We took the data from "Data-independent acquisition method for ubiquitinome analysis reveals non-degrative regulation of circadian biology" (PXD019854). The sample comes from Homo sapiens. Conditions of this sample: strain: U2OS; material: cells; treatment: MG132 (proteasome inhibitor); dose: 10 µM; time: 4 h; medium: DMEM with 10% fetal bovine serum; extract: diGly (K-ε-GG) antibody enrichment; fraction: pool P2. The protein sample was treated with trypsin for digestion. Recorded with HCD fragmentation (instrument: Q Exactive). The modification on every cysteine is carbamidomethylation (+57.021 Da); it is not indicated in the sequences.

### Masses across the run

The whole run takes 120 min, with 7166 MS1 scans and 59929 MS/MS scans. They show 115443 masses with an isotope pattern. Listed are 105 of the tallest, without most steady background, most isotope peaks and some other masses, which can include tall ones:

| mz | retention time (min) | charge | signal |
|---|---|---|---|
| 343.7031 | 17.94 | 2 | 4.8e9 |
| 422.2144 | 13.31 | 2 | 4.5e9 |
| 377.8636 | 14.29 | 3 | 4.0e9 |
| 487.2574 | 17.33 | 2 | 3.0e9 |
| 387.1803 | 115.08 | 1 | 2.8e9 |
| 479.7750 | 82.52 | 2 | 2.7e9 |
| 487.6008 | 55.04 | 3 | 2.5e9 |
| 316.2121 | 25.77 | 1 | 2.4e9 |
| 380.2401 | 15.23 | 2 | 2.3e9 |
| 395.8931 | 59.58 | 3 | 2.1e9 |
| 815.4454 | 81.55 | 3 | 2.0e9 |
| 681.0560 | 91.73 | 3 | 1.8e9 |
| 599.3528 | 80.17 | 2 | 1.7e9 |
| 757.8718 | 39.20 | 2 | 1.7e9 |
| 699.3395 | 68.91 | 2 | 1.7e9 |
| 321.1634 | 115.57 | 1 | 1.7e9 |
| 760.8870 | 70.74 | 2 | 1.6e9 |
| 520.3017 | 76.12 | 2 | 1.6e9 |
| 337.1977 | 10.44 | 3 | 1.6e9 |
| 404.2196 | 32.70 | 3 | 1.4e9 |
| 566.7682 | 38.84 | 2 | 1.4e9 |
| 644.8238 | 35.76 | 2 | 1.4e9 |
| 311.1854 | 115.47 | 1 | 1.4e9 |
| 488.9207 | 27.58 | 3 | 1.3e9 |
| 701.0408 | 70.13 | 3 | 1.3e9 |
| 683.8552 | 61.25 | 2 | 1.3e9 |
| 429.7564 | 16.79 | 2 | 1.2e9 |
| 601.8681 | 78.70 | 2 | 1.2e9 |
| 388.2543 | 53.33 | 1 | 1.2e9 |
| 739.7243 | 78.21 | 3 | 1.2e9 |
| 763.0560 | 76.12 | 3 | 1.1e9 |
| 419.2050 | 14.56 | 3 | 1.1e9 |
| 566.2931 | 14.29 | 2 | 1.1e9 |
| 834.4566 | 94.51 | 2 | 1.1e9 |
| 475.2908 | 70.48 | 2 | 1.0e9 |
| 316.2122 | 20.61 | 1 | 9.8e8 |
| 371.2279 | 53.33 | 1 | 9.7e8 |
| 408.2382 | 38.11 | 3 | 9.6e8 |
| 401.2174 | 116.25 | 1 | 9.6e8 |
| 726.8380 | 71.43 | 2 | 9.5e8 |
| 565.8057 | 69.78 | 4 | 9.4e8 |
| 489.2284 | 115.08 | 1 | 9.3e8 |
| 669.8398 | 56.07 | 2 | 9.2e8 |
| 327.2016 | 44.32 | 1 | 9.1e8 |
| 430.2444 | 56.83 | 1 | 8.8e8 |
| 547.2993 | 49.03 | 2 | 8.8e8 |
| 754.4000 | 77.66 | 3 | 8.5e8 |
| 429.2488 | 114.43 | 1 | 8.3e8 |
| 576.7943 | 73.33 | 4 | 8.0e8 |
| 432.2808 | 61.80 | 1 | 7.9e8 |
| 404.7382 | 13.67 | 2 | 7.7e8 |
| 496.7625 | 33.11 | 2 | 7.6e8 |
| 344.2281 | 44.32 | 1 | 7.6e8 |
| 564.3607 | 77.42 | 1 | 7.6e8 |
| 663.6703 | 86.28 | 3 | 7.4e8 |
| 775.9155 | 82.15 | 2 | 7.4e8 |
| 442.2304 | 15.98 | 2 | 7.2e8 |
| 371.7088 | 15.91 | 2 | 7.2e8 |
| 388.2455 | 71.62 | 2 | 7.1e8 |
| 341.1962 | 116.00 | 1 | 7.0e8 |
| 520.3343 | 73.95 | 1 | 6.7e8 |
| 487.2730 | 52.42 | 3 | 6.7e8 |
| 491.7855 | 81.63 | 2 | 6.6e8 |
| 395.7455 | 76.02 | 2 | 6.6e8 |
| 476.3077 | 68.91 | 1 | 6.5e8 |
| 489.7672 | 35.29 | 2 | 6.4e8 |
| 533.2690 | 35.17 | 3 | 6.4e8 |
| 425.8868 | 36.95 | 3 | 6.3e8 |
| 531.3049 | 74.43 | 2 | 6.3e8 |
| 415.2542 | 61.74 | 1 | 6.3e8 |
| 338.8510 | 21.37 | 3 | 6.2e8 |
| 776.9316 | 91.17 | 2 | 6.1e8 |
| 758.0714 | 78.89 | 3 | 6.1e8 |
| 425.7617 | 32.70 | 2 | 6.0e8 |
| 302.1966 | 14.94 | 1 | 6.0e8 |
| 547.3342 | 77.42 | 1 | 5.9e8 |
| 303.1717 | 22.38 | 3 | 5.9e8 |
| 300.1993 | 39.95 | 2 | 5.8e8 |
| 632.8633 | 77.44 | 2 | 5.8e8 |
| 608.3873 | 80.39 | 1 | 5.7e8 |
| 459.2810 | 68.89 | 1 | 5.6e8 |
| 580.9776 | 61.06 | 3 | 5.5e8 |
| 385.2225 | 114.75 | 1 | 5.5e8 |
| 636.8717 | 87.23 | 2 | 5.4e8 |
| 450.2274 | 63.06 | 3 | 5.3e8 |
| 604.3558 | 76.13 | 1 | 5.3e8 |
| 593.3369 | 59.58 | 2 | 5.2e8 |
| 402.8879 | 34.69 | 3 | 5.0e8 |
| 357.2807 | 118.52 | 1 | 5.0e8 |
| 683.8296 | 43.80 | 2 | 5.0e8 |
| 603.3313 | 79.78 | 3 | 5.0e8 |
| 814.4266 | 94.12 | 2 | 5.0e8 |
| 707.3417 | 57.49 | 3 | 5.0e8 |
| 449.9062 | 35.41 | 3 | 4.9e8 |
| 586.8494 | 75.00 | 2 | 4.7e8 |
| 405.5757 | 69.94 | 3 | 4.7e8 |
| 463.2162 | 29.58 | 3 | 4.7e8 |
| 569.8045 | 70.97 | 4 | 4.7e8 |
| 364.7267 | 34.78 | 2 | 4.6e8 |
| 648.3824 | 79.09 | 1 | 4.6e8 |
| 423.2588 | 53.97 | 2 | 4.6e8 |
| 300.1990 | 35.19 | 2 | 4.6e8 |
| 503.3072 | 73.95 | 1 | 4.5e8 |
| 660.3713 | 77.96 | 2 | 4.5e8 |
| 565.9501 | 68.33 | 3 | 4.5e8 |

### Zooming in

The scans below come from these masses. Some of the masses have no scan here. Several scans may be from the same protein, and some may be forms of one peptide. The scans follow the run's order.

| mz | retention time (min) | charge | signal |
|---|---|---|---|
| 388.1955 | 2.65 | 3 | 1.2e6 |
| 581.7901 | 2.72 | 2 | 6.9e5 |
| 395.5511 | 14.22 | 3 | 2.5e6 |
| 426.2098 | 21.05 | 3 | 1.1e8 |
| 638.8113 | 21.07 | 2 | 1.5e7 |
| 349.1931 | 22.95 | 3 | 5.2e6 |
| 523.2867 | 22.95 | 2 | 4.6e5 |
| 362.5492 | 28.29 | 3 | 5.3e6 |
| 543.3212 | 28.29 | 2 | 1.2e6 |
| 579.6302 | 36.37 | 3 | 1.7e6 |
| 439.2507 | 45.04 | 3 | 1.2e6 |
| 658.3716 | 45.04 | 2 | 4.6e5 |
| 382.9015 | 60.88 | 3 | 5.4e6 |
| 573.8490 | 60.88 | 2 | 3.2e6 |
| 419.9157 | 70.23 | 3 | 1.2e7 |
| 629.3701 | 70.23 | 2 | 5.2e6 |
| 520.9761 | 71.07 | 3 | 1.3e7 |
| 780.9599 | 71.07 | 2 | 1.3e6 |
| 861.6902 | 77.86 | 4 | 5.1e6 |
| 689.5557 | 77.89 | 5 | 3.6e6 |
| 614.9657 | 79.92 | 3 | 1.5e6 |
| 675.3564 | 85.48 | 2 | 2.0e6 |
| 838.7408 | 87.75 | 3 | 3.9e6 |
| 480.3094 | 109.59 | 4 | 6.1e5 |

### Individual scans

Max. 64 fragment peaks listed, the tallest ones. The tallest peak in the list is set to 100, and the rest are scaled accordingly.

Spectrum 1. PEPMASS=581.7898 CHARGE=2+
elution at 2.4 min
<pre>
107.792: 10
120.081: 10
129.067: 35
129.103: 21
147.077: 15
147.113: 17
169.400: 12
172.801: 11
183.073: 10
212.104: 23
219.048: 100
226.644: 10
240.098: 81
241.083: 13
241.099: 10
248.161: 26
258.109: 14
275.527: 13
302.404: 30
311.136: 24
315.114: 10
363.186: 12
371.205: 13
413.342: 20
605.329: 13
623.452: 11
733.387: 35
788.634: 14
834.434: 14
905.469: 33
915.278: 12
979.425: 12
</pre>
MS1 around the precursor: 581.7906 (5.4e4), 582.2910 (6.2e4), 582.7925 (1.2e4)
Peptide: EQATGAK(gg)DTK
Probability: 0.99
Lower-ranked matches: none
What each peak is:
129.067,int. GA
129.103,y1-18
147.113,y1
240.098,b2-18
241.083,b2-17
248.161,y2
258.109,b2
311.136,b3-18
363.186,y3
371.205,int. GAK(gg)
605.329,y4
733.387,y6
834.434,y7
905.469,y8

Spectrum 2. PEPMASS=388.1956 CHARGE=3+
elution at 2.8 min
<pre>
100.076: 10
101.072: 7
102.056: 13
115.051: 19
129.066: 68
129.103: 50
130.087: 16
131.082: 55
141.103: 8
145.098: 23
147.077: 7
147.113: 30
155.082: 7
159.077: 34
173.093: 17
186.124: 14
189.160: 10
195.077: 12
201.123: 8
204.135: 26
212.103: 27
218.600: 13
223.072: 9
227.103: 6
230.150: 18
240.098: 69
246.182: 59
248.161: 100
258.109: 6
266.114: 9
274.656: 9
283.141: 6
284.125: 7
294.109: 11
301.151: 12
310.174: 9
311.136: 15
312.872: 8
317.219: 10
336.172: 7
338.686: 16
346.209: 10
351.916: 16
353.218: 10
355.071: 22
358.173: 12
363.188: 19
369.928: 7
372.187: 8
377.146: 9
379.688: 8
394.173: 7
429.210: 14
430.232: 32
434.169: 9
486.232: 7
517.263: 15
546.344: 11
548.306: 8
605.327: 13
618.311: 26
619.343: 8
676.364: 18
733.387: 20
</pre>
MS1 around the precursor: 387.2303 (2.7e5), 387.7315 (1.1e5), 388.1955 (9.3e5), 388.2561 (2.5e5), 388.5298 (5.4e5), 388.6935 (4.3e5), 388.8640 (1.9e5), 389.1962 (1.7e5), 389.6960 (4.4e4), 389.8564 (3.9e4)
The same neutral mass as scan 1, in a different charge state and at about the same time. Recurring here: scan 1's b2, y1, y2, y3, y4 and y6.
Peptide: EQATGAK(gg)DTK
Probability: 0.99
Lower-ranked matches: none
What each peak is:
101.072,Imm-Q
102.056,a1
129.103,y1-18
130.087,y1-17
147.113,y1
173.093,y3-18^2+
230.150,y2-18
240.098,b2-18
248.161,y2
258.109,b2
301.151,a3
311.136,b3-18
338.686,y5^2+
358.173,int. QATG
363.188,y3
429.210,int. AK(gg)D
486.232,int. GAK(gg)D
517.263,y9^2+
605.327,y4
676.364,y5
733.387,y6

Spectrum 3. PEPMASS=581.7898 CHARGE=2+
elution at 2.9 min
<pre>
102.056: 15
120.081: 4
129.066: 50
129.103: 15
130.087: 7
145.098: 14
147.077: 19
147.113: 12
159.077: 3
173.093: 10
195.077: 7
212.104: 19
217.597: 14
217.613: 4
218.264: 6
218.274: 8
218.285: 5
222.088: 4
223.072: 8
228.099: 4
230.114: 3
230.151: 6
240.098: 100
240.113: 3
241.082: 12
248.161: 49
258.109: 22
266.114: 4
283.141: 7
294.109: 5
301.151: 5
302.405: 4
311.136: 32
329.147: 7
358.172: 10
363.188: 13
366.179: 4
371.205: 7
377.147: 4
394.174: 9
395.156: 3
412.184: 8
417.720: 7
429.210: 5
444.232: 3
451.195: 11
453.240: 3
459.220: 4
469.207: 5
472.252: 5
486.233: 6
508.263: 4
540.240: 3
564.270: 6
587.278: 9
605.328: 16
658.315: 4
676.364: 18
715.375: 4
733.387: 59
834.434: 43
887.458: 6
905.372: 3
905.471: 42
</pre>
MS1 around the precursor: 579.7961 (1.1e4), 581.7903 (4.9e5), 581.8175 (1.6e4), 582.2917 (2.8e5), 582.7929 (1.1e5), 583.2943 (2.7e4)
The same precursor as scan 1. The peaks in common include scan 1's b2, y1, y2, y3, y4, y6, y7 and y8.
Peptide: EQATGAK(gg)DTK
Probability: 0.99
Lower-ranked matches: none
What each peak is:
102.056,a1
129.066,int. GA
129.103,y1-18
130.087,y1-17
145.098,int. AT-28
147.113,y1
159.077,int. TG
173.093,int. AT
230.114,a2
230.151,y2-18
240.098,b2-18
241.082,b2-17
248.161,y2
258.109,b2
301.151,a3
311.136,b3-18
329.147,b3
358.172,int. K(gg)D
363.188,y3
371.205,int. GAK(gg)
412.184,b4-18
417.720,y7^2+
429.210,int. AK(gg)D
444.232,y8-18^2+
453.240,y8^2+
459.220,int. K(gg)DT
469.207,b5-18
472.252,int. TGAK(gg)
486.233,int. GAK(gg)D
508.263,y9-18^2+
540.240,b6-18
605.328,y4
676.364,y5
715.375,y6-18
733.387,y6
834.434,y7
887.458,y8-18
905.471,y8

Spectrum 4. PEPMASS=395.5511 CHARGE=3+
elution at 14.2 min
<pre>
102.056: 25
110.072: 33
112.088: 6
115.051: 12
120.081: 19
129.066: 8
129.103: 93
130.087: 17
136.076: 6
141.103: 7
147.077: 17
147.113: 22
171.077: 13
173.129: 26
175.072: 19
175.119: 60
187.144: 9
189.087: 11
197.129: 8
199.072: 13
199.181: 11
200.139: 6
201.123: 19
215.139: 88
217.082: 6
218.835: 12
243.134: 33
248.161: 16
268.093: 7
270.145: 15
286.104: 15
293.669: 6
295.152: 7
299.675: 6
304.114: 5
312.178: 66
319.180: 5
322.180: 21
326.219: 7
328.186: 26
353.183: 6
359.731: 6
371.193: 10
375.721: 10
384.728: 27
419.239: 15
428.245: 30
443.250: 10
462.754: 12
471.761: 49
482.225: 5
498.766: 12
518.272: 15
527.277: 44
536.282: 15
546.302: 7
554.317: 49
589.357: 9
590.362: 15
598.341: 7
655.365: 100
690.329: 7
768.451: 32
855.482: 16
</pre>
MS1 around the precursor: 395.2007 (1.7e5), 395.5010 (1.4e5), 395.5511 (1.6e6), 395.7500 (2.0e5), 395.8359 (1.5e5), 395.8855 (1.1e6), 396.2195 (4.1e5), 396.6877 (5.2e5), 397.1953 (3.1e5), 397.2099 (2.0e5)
Peptide: IESSLTK(gg)HR
Probability: 0.99
Lower-ranked matches: none
What each peak is:
102.056,Imm-E
110.072,Imm-H
112.088,Imm-R-17
147.077,int. SS-28
173.129,int. SL-28
175.072,int. SS
175.119,y1
189.087,int. ES-28
199.072,int. ES-18
201.123,int. SL
215.139,a2
217.082,int. ES
243.134,b2
286.104,int. ESS-18
295.152,y2-17
304.114,int. ESS
312.178,y2
319.180,y4-18^2+
328.186,y4^2+
375.721,y5-18^2+
384.728,y5^2+
419.239,y6-18^2+
428.245,y6^2+
462.754,y7-18^2+
471.761,y7^2+
527.277,y8-18^2+
536.282,y8^2+
554.317,y3
655.365,y4
768.451,y5
855.482,y6

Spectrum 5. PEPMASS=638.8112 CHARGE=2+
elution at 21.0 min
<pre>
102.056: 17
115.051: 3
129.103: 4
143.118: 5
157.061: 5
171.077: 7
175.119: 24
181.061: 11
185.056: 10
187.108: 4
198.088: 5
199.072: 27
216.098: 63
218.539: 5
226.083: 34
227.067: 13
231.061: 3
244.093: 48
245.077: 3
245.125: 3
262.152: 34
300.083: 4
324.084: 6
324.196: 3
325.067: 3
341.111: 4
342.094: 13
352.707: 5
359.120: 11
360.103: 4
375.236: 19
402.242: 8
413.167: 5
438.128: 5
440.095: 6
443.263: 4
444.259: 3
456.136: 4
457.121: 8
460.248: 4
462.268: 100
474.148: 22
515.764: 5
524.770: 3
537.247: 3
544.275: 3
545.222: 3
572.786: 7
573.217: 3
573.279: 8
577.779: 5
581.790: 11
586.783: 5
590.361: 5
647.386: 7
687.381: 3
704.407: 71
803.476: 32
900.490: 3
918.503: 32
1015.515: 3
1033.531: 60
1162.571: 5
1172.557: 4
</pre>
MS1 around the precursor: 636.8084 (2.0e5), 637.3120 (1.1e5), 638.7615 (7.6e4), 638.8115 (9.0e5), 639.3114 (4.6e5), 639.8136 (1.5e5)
Peptide: NEDDVK(gg)SLSR
Probability: 0.99
Lower-ranked matches: none
What each peak is:
102.056,Imm-E
175.119,y1
216.098,a2
226.083,b2-18
227.067,b2-17
231.061,int. DD
244.093,b2
245.077,int. ED
245.125,y2-17
262.152,y2
341.111,b3-18
342.094,b3-17
352.707,y5^2+
359.120,b3
360.103,int. EDD
375.236,y3
402.242,y6^2+
443.263,int. K(gg)SL
444.259,y4-18
456.136,b4-18
457.121,b4-17
462.268,y4
474.148,b4
544.275,int. DVK(gg)S
545.222,a5
572.786,y9-18^2+
573.217,b5
573.279,y9-17^2+
581.790,y9^2+
687.381,y5-17
704.407,y5
803.476,y6
900.490,y7-18
918.503,y7
1015.515,y8-18
1033.531,y8
1162.571,y9

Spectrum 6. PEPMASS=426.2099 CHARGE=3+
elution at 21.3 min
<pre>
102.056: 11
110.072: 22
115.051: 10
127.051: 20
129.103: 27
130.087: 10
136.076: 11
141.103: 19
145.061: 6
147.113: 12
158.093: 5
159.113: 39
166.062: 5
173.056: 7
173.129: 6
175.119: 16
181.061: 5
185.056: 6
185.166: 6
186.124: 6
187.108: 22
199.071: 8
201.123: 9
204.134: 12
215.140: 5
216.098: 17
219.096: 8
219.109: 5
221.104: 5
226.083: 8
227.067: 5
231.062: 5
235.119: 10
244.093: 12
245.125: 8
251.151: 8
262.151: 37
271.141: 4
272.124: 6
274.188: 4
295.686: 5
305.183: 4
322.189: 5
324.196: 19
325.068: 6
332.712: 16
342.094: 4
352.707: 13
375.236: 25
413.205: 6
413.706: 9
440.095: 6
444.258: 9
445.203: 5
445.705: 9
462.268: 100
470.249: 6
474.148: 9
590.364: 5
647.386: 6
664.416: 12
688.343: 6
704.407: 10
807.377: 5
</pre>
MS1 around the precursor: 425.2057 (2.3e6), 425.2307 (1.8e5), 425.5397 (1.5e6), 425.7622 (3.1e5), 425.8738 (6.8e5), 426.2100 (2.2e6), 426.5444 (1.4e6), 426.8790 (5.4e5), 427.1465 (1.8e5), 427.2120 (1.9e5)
The same neutral mass as scan 5, at another charge and at about the same time. Recurring here: that scan's b2, b4, y1, y2, y3, y4, y5 and y5^2+.
Peptide: NEDDVK(gg)SLSR
Probability: 0.99
Lower-ranked matches: none
What each peak is:
102.056,Imm-E
158.093,y1-17
175.119,y1
216.098,a2
226.083,b2-18
227.067,b2-17
244.093,b2
245.125,y2-17
262.151,y2
342.094,b3-17
352.707,y5^2+
375.236,y3
444.258,y4-18
462.268,y4
474.148,b4
704.407,y5

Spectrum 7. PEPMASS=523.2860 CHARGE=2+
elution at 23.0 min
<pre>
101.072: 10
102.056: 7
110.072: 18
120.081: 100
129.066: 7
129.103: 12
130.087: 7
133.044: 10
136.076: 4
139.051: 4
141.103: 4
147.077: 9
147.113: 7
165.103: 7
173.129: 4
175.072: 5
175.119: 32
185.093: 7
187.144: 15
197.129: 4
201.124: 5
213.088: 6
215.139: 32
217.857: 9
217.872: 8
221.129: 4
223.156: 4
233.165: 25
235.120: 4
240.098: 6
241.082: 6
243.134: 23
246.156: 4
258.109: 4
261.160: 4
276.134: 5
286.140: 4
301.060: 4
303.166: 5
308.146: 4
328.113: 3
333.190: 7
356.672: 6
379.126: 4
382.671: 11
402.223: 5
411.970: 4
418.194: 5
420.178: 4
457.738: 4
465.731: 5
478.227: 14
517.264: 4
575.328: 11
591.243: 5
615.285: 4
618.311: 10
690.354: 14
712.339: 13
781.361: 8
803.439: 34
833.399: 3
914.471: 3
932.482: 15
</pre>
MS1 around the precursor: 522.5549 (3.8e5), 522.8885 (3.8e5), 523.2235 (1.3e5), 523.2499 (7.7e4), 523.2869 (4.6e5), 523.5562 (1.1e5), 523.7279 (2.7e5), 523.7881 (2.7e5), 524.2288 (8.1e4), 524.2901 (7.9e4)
Peptide: IELDK(gg)SAR
Probability: 0.99
Lower-ranked matches: none
What each peak is:
102.056,Imm-E
175.119,y1
215.139,a2
243.134,b2
246.156,y2
333.190,y3
402.223,y6^2+
457.738,y7-18^2+
575.328,y4
690.354,y5
803.439,y6
914.471,y7-18
932.482,y7

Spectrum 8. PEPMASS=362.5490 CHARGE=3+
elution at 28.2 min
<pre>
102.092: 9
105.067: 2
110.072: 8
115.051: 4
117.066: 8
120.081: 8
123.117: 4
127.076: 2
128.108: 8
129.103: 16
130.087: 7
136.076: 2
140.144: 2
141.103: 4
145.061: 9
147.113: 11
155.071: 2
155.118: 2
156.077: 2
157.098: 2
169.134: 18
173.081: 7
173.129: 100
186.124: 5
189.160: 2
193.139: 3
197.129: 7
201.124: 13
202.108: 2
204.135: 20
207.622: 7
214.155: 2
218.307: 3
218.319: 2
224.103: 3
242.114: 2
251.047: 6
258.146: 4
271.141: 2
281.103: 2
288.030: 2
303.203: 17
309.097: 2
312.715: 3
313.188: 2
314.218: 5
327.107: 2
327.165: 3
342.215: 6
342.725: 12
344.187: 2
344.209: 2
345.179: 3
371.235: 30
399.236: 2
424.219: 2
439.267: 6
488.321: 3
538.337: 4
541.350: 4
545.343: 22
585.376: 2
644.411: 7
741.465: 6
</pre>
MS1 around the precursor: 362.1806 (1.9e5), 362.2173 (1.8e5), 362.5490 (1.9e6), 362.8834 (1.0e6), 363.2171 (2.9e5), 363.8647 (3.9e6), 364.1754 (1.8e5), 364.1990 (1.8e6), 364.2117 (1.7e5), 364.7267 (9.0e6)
Peptide: SIGSPVK(gg)VGK
Probability: 0.99
Lower-ranked matches: none
What each peak is:
117.066,int. GS-28
129.103,y1-18
130.087,y1-17
145.061,int. GS
147.113,y1
157.098,int. VG
169.134,int. PV-28
173.129,a2
186.124,y2-18
197.129,int. PV
201.124,b2
204.135,y2
224.103,int. GSP-18
242.114,int. GSP
258.146,b3
303.203,y3
314.218,int. VK(gg)-28
327.165,b4-18
342.215,int. VK(gg)
345.179,b4
371.235,y6^2+
399.236,int. K(gg)VG
424.219,b5-18
439.267,int. PVK(gg)
538.337,int. PVK(gg)V
545.343,y4
644.411,y5
741.465,y6

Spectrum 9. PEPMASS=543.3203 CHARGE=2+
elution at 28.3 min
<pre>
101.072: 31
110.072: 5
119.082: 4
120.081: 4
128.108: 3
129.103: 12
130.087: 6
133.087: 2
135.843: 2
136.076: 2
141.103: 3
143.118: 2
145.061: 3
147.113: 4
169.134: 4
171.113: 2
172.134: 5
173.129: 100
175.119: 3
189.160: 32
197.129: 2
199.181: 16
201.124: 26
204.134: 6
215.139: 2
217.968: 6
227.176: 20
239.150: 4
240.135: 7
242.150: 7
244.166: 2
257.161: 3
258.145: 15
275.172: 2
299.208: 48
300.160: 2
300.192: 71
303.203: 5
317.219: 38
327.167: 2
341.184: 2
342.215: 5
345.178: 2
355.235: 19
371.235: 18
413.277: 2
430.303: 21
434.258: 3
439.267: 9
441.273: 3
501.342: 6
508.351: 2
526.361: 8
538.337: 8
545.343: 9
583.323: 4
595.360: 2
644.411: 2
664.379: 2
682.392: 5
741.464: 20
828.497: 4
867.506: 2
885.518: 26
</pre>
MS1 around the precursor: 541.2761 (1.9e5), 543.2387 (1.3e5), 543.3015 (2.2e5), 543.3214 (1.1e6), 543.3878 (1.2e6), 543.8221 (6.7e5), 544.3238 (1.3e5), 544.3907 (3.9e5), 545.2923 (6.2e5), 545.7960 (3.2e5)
The same neutral mass as scan 8, at another charge and at about the same time. Shared peaks include scan 8's b4, y1, y2, y3, y4, y5, y6 and y6^2+.
Peptide: SIGSPVK(gg)VGK
Probability: 0.99
Lower-ranked matches: none
What each peak is:
129.103,y1-18
130.087,y1-17
147.113,y1
173.129,a2
201.124,b2
204.134,y2
240.135,b3-18
258.145,b3
303.203,y3
327.167,b4-18
341.184,int. GSPV
345.178,b4
371.235,y6^2+
434.258,y8-18^2+
439.267,int. PVK(gg)
538.337,int. PVK(gg)V
545.343,y4
595.360,int. PVK(gg)VG
644.411,y5
741.464,y6
828.497,y7
867.506,y8-18
885.518,y8

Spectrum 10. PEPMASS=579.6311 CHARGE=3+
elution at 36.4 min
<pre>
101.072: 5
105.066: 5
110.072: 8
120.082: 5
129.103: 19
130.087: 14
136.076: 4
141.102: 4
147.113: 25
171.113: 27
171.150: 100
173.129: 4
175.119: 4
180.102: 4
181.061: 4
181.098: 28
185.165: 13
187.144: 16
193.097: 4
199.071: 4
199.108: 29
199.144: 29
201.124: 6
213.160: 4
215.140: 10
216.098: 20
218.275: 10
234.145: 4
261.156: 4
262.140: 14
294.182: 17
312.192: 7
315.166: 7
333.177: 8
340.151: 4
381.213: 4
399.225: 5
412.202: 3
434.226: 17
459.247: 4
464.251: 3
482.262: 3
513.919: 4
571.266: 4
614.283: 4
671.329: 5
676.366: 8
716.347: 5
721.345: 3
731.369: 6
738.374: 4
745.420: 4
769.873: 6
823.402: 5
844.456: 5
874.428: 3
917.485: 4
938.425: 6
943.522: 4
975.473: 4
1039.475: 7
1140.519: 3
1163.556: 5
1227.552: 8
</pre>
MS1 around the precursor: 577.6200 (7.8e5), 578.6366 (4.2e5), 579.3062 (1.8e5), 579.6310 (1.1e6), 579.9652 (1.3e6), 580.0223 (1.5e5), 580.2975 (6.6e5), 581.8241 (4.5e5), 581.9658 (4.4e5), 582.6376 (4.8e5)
Peptide: VVPTLSTTDM(ox)K(gg)TADK
Probability: 0.99
Lower-ranked matches: none
What each peak is:
129.103,y1-18
130.087,y1-17
147.113,y1
171.113,int. PT-28
171.150,a2
173.129,int. LS-28
181.098,int. PT-18
187.144,int. TL-28
199.108,int. PT
199.144,b2
201.124,int. LS
215.140,int. TL
262.140,y2
294.182,int. PTL-18
312.192,int. PTL
315.166,y3-18
333.177,y3
399.225,int. PTLS
412.202,y6^2+
434.226,y4
614.283,y10^2+
676.366,y5
721.345,y12^2+
738.374,b13^2+
769.873,y13^2+
823.402,y6
874.428,y7-64
938.425,y7
975.473,y8-64
1039.475,y8
1140.519,y9
1163.556,y10-64
1227.552,y10

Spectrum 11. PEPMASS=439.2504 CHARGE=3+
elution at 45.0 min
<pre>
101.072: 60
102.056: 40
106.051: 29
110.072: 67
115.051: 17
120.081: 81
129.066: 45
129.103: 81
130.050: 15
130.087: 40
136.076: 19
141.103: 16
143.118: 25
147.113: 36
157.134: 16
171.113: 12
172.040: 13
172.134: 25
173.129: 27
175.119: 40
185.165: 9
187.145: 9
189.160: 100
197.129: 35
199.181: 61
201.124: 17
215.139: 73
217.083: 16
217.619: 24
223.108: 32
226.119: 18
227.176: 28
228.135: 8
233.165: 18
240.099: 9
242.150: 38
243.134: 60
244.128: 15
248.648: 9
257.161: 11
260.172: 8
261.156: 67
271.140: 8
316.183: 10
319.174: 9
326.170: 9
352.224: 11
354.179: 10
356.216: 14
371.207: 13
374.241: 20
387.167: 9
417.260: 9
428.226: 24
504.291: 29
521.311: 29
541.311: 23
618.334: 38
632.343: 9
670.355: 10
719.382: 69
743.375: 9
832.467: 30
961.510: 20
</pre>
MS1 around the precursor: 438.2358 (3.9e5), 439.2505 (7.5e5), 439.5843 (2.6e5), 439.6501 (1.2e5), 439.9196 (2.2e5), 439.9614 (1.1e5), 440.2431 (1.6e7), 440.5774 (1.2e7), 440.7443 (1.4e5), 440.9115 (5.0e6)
Peptide: GALLEITNSK(gg)R
Probability: 0.99
Lower-ranked matches: none
What each peak is:
101.072,a2
102.056,Imm-E
129.066,b2
175.119,y1
242.150,b3
417.260,y2
504.291,y3
618.334,y4
719.382,y5
832.467,y6
961.510,y7

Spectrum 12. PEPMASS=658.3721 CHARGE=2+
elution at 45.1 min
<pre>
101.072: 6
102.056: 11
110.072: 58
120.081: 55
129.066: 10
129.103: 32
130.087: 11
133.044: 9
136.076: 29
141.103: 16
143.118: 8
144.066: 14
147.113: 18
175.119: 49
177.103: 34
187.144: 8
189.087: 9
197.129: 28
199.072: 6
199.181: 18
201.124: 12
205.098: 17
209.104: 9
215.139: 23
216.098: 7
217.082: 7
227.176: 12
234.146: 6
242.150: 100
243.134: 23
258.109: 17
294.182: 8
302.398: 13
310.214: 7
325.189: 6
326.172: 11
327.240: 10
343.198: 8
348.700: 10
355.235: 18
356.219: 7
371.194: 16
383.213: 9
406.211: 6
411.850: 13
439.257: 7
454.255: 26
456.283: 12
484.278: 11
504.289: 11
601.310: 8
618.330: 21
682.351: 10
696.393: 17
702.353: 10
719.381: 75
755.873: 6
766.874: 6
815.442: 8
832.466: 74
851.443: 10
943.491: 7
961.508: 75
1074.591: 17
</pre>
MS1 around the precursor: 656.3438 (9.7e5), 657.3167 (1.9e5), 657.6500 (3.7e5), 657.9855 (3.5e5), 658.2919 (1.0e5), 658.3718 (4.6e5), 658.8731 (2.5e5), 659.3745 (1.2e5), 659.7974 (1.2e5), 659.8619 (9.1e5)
Same neutral mass as scan 11, at another charge and at about the same time. Shared peaks include scan 11's b2, b3, y1, y3, y4, y5, y6 and y7.
Peptide: GALLEITNSK(gg)R
Probability: 0.99
Lower-ranked matches: none
What each peak is:
101.072,a2
102.056,Imm-E
129.066,b2
175.119,y1
187.144,int. IT-28
197.129,int. IT-18
199.181,int. LL-28
215.139,int. IT
216.098,int. TN
227.176,int. LL
242.150,b3
243.134,int. LE
327.240,a4
355.235,b4
356.219,int. LLE
456.283,a5
484.278,b5
504.289,y3
601.310,y4-17
618.330,y4
702.353,y5-17
719.381,y5
815.442,y6-17
832.466,y6
943.491,y7-18
961.508,y7
1074.591,y8

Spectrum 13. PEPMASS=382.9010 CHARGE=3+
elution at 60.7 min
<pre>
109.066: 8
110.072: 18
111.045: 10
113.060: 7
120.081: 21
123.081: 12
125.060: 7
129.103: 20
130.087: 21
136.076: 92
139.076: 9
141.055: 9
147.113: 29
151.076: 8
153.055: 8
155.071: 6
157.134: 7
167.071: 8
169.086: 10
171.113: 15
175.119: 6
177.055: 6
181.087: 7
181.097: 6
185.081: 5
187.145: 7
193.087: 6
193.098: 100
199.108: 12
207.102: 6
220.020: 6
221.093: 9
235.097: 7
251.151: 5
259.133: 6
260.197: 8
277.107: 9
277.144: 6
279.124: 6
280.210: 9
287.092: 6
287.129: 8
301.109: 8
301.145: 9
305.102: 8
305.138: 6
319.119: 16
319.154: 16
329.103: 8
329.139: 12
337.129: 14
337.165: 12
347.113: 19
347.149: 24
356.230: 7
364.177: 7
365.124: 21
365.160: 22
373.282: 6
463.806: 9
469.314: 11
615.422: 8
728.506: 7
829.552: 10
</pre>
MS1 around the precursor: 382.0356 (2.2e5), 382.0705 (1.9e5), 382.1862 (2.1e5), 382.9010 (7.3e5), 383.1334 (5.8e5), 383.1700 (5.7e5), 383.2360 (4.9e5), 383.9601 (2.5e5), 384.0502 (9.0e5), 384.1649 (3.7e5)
Peptide: GYPTIK(gg)LLK
Probability: 0.50
Lower-ranked matches: GYPTIK(gg)ILK (0.50)
Leucine and isoleucine cannot be told apart here.
What each peak is, taking the likeliest candidate:
129.103,y1-18
130.087,y1-17
136.076,Imm-Y
147.113,y1
187.145,y3^2+
193.098,a2
221.093,b2
260.197,y2
373.282,y3
463.806,y7^2+
469.314,int. IK(gg)L
615.422,y4
728.506,y5
829.552,y6

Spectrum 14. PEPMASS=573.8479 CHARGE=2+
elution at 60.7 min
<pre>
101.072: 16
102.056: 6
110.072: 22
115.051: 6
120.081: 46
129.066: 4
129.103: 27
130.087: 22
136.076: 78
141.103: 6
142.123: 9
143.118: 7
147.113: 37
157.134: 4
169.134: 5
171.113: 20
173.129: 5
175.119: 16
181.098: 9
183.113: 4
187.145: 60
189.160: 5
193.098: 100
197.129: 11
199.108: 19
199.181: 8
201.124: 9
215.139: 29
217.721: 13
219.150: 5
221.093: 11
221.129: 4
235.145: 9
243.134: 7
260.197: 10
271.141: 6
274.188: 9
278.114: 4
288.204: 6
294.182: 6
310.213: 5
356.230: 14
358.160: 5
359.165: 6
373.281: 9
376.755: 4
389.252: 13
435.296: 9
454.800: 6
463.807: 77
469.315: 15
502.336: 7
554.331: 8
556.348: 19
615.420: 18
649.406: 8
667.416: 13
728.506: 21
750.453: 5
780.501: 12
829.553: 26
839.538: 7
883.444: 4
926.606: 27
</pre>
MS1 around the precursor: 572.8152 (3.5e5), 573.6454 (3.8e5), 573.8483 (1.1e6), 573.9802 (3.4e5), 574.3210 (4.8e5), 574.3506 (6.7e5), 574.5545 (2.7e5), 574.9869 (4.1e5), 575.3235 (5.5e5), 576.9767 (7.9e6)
Peptide: GYPTIK(gg)LLK
Probability: 0.50
Lower-ranked matches: GYPTIK(gg)ILK (0.50)
Leucine and isoleucine cannot be told apart here.
What each peak is, taking the likeliest candidate:
129.103,y1-18
130.087,y1-17
136.076,Imm-Y
147.113,y1
171.113,int. PT-28
181.098,int. PT-18
187.145,int. TI-28
193.098,a2
197.129,int. TI-18
199.108,int. PT
215.139,int. TI
221.093,b2
260.197,y2
356.230,int. IK(gg)
373.281,y3
454.800,y7-18^2+
463.807,y7^2+
469.315,int. IK(gg)L
554.331,int. PTIK(gg)
615.420,y4
667.416,int. PTIK(gg)L
728.506,y5
780.501,int. PTIK(gg)LL
829.553,y6
926.606,y7

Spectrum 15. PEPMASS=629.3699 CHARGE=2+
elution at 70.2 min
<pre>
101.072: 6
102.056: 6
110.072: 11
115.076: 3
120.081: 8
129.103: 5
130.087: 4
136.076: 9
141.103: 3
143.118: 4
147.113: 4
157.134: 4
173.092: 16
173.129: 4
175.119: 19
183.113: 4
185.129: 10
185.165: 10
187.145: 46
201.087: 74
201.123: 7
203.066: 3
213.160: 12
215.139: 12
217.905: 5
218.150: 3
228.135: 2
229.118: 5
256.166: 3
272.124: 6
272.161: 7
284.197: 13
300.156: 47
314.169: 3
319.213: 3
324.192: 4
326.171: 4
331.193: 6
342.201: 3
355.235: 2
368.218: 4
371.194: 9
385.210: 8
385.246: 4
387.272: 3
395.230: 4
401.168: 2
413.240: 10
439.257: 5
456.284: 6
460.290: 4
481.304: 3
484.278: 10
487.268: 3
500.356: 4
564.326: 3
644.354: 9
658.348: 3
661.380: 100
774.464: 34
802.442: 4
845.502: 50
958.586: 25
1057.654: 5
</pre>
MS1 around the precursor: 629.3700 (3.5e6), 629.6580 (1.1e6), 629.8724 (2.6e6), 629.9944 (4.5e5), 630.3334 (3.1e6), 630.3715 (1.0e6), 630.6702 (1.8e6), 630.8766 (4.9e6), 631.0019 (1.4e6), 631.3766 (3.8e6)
Peptide: AEVLALPFK(gg)R
Probability: 0.99
Lower-ranked matches: none
What each peak is:
102.056,Imm-E
120.081,Imm-F
157.134,int. LA-28
173.092,a2
175.119,y1
185.129,int. LA
185.165,int. VL-28
201.087,b2
201.123,int. EV-28
213.160,int. VL
229.118,int. EV
272.161,a3
284.197,int. VLA
300.156,b3
324.192,int. EVL-18
342.201,int. EVL
385.246,a4
395.230,b4-18
413.240,b4
456.284,a5
484.278,b5
487.268,int. PFK(gg)
564.326,y3
644.354,y4-17
661.380,y4
774.464,y5
845.502,y6
958.586,y7
1057.654,y8

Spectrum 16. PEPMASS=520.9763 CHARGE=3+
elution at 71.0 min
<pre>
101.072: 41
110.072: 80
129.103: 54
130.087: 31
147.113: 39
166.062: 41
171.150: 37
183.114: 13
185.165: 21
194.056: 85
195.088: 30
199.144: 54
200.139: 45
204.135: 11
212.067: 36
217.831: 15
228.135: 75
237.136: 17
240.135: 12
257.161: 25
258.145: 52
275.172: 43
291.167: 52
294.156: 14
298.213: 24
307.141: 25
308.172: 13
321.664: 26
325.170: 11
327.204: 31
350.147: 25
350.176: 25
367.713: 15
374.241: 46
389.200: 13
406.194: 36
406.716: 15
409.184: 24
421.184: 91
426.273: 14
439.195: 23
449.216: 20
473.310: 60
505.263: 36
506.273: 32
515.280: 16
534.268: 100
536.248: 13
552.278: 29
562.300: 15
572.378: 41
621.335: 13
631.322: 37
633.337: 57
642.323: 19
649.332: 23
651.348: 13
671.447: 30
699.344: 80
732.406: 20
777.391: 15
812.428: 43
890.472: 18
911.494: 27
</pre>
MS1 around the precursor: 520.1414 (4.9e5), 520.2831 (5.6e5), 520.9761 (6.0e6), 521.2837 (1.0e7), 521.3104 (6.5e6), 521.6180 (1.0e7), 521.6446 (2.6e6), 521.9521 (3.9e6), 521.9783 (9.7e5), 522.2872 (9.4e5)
Peptide: LPDHVSIQVVVVQK
Probability: 0.98
Lower-ranked matches: none
What each peak is:
101.072,Imm-Q
110.072,Imm-H
129.103,y1-18
130.087,y1-17
147.113,y1
257.161,y2-18
258.145,y2-17
275.172,y2
298.213,int. VVV
325.170,b6^2+
327.204,int. QVV
350.147,int. PDH
374.241,y3
426.273,int. QVVV
439.195,int. DHVS
449.216,int. PDHV
473.310,y4
536.248,int. PDHVS
562.300,b5
572.378,y5
621.335,a6
631.322,b6-18
649.332,b6
671.447,y6
890.472,b8

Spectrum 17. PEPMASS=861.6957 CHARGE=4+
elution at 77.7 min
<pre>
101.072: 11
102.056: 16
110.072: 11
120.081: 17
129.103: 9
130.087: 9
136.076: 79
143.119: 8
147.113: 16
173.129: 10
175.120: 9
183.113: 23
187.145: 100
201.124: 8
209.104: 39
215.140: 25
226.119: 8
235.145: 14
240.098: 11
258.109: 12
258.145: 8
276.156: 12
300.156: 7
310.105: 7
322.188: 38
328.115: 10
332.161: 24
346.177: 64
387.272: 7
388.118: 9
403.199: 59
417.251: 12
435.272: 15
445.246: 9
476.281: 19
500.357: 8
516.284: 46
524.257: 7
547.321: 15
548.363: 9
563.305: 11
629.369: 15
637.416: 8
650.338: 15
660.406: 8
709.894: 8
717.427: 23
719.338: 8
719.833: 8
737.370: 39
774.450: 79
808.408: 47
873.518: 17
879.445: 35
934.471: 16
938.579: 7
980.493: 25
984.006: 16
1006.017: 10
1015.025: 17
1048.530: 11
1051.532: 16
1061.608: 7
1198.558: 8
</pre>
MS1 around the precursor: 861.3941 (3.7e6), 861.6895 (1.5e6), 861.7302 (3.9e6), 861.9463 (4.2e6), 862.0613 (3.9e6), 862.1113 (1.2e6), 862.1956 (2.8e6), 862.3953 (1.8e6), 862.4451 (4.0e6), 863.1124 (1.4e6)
Peptide: AHLLLTDYNYVVQHEAVEESASTVGGLAK(gg)SK
Probability: 0.98
Lower-ranked matches: none
What each peak is:
101.072,Imm-Q
102.056,Imm-E
110.072,Imm-H
129.103,y1-18
130.087,y1-17
136.076,Imm-Y
147.113,y1
183.113,y4^3+
209.104,b2
258.145,int. TVG
300.156,int. EAV
322.188,b3
435.272,b4
476.281,y3
547.321,y4
660.406,y5
717.427,y6
774.450,y7
873.518,y8
934.471,b16^2+
984.006,b17^2+
1048.530,b18^2+
1061.608,y10

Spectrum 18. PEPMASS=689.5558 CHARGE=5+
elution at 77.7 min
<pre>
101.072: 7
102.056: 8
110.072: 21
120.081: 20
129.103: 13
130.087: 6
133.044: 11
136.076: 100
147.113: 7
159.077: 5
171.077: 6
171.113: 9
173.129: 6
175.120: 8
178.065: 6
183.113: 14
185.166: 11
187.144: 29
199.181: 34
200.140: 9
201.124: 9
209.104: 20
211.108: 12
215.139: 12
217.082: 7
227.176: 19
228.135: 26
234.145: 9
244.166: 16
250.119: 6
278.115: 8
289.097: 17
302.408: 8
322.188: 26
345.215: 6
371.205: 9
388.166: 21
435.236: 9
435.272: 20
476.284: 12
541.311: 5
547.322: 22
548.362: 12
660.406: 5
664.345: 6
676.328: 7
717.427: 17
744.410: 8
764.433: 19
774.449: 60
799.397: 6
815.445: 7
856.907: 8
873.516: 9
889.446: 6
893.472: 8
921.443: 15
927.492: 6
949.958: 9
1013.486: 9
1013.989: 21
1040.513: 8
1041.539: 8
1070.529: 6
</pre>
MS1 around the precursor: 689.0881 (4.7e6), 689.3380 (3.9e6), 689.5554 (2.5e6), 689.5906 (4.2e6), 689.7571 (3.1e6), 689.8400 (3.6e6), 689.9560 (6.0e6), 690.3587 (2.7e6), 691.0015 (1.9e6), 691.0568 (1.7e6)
Same neutral mass as scan 17, at another charge and at about the same time. The peaks in common include scan 17's y1, y3, y4, y4^3+, y5, y6, y7 and y8.
Peptide: AHLLLTDYNYVVQHEAVEESASTVGGLAK(gg)SK
Probability: 0.99
Lower-ranked matches: none
What each peak is:
101.072,Imm-Q
102.056,Imm-E
110.072,Imm-H
129.103,y1-18
130.087,y1-17
136.076,Imm-Y
147.113,y1
159.077,int. SA
171.113,int. AV
173.129,int. TV-28
183.113,y4^3+
187.144,int. LT-28
199.181,int. LL-28
200.140,int. VQ-28
201.124,int. TV
209.104,b2
215.139,int. LT
217.082,int. TD
227.176,int. LL
228.135,int. VQ
234.145,y2
250.119,int. YN-28
278.115,int. YN
322.188,b3
435.272,b4
476.284,y3
547.322,y4
548.362,b5
660.406,y5
717.427,y6
764.433,b7
774.449,y7
873.516,y8
927.492,b8
1041.539,b9

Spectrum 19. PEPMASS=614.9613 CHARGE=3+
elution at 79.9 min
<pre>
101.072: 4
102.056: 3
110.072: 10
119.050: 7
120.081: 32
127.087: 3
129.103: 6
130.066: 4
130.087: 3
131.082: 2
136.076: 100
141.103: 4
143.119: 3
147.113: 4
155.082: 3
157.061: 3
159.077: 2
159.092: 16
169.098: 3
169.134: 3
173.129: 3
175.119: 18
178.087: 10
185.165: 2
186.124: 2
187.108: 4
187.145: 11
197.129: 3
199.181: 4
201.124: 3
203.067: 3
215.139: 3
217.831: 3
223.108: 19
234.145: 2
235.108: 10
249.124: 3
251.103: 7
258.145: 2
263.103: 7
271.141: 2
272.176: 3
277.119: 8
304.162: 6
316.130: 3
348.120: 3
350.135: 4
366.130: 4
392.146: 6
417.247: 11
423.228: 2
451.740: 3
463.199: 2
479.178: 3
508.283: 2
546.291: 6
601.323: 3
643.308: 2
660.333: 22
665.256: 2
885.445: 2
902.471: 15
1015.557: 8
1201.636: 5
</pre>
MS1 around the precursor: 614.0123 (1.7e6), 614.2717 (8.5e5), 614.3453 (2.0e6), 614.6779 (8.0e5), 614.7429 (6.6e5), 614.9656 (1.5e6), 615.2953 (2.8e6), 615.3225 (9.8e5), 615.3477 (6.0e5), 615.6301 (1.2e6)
Peptide: YSDFEWLK(gg)NELER
Probability: 0.99
Lower-ranked matches: none
What each peak is:
102.056,Imm-E
120.081,Imm-F
136.076,Imm-Y
159.092,Imm-W
175.119,y1
203.067,int. SD
223.108,a2
235.108,int. DF-28
249.124,int. FE-28
251.103,b2
263.103,int. DF
277.119,int. FE
304.162,y2
316.130,int. EW
348.120,b3-18
350.135,int. SDF
366.130,b3
392.146,int. DFE
417.247,y3
451.740,y6^2+
463.199,int. FEW
479.178,int. SDFE
508.283,y7^2+
546.291,y4
601.323,y8^2+
643.308,y5-17
660.333,y5
885.445,y6-17
902.471,y6
1015.557,y7
1201.636,y8

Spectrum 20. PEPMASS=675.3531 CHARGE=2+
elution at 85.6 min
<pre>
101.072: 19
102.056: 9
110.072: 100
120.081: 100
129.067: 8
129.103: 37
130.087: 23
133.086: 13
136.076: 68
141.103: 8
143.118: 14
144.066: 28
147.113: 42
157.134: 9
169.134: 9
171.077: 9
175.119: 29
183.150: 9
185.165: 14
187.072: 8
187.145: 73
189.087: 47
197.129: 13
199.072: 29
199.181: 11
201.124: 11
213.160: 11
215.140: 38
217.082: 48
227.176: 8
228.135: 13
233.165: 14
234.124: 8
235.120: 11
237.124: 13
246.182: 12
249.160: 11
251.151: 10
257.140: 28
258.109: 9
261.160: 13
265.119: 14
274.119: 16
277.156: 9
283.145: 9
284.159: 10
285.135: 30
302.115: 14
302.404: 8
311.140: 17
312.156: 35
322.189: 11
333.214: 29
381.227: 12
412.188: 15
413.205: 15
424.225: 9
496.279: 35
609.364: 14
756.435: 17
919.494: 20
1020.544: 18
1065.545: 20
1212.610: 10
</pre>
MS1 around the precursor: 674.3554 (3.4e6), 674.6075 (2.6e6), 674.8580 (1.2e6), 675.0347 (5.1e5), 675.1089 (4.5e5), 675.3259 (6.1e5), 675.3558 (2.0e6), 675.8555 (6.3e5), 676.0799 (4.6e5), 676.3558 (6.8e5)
Peptide: DTLTYFIYSVK
Probability: 0.99
Lower-ranked matches: none
What each peak is:
120.081,Imm-F
129.103,y1-18
130.087,y1-17
136.076,Imm-Y
147.113,y1
187.145,int. TL-28
189.087,a2
197.129,int. TL-18
199.072,b2-18
215.140,int. TL
217.082,b2
233.165,int. FI-28
237.124,int. TY-28
246.182,y2
249.160,int. IY-28
261.160,int. FI
265.119,int. TY
277.156,int. IY
283.145,int. YF-28
311.140,int. YF
312.156,b3-18
333.214,y3
412.188,int. TYF
413.205,b4-18
424.225,int. YFI
496.279,y4
609.364,y5
756.435,y6
919.494,y7
1020.544,y8

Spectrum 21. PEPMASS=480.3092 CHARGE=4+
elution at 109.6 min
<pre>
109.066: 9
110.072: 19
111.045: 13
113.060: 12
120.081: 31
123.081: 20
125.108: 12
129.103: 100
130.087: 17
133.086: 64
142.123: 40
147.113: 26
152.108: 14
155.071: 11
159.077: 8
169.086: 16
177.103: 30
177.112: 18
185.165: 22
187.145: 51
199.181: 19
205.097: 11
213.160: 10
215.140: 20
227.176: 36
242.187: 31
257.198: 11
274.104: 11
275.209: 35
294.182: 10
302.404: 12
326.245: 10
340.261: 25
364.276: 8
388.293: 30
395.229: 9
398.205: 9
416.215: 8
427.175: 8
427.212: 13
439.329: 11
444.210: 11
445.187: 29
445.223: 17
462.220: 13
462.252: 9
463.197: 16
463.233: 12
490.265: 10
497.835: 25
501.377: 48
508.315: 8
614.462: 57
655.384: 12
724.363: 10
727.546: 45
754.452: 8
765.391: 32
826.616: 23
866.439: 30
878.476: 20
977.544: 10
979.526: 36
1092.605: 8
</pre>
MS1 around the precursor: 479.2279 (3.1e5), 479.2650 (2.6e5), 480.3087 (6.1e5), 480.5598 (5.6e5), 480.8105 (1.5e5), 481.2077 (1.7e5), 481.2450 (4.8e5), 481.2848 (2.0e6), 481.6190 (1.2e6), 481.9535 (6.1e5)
Peptide: none found

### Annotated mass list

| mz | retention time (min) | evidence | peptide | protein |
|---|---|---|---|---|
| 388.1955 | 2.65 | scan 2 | EQATGAK(gg)DTK | MCL1 |
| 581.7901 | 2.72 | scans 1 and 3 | EQATGAK(gg)DTK | MCL1 |
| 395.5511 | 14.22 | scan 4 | IESSLTK(gg)HR | ATP7A |
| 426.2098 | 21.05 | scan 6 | NEDDVK(gg)SLSR | MCL1 |
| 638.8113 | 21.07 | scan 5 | NEDDVK(gg)SLSR | MCL1 |
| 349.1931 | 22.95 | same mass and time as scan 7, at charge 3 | IELDK(gg)SAR | SAP30 |
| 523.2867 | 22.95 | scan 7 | IELDK(gg)SAR | SAP30 |
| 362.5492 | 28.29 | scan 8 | SIGSPVK(gg)VGK | TMX3 |
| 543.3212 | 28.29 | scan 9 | SIGSPVK(gg)VGK | TMX3 |
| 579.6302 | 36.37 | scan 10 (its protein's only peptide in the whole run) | VVPTLSTTDM(ox)K(gg)TADK | NFRKB (rests on one peptide) |
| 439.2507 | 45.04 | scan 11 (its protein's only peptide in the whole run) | GALLEITNSK(gg)R | TRPM6 (rests on one peptide) |
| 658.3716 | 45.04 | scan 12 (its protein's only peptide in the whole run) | GALLEITNSK(gg)R | TRPM6 (rests on one peptide) |
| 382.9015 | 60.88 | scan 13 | GYPTIK(gg)LLK (I or L uncertain) | TMX3 (or a close relative) |
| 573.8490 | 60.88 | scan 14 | GYPTIK(gg)LLK (I or L uncertain) | TMX3 (or a close relative) |
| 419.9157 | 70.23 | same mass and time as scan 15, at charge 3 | AEVLALPFK(gg)R | INTS9 |
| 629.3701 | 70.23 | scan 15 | AEVLALPFK(gg)R | INTS9 |
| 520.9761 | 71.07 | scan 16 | LPDHVSIQVVVVQK | PARVA |
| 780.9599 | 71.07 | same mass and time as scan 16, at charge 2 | LPDHVSIQVVVVQK | PARVA |
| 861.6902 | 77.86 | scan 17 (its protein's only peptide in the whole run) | AHLLLTDYNYVVQHEAVEESASTVGGLAK(gg)SK | TMEM39A (rests on one peptide) |
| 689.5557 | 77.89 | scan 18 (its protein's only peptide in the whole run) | AHLLLTDYNYVVQHEAVEESASTVGGLAK(gg)SK | TMEM39A (rests on one peptide) |
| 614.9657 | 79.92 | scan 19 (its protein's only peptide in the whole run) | YSDFEWLK(gg)NELER | SNX12 (rests on one peptide) |
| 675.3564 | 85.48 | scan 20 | DTLTYFIYSVK | SAP30 |
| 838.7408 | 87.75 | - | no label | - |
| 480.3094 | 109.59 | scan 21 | no label | - |

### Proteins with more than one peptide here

- Scans 1, 2, 3, 5 and 6: 2 peptides of Induced myeloid leukemia cell differentiation protein Mcl-1 (MCL1, Q07820). These scans cover residues 188-197 and 239-248 of its 350 residues.
- Scans 7 and 20: 2 peptides of Histone deacetylase complex subunit SAP30 (SAP30, O75446). These scans cover residues 100-107 and 195-205 of its 220 residues.
- Scans 8, 9, 13 and 14: 2 peptides of Protein disulfide-isomerase TMX3 (TMX3, Q96JJ7). These scans cover residues 72-81 and 98-106 of its 454 residues. 1 of the peptides could also come from a close relative.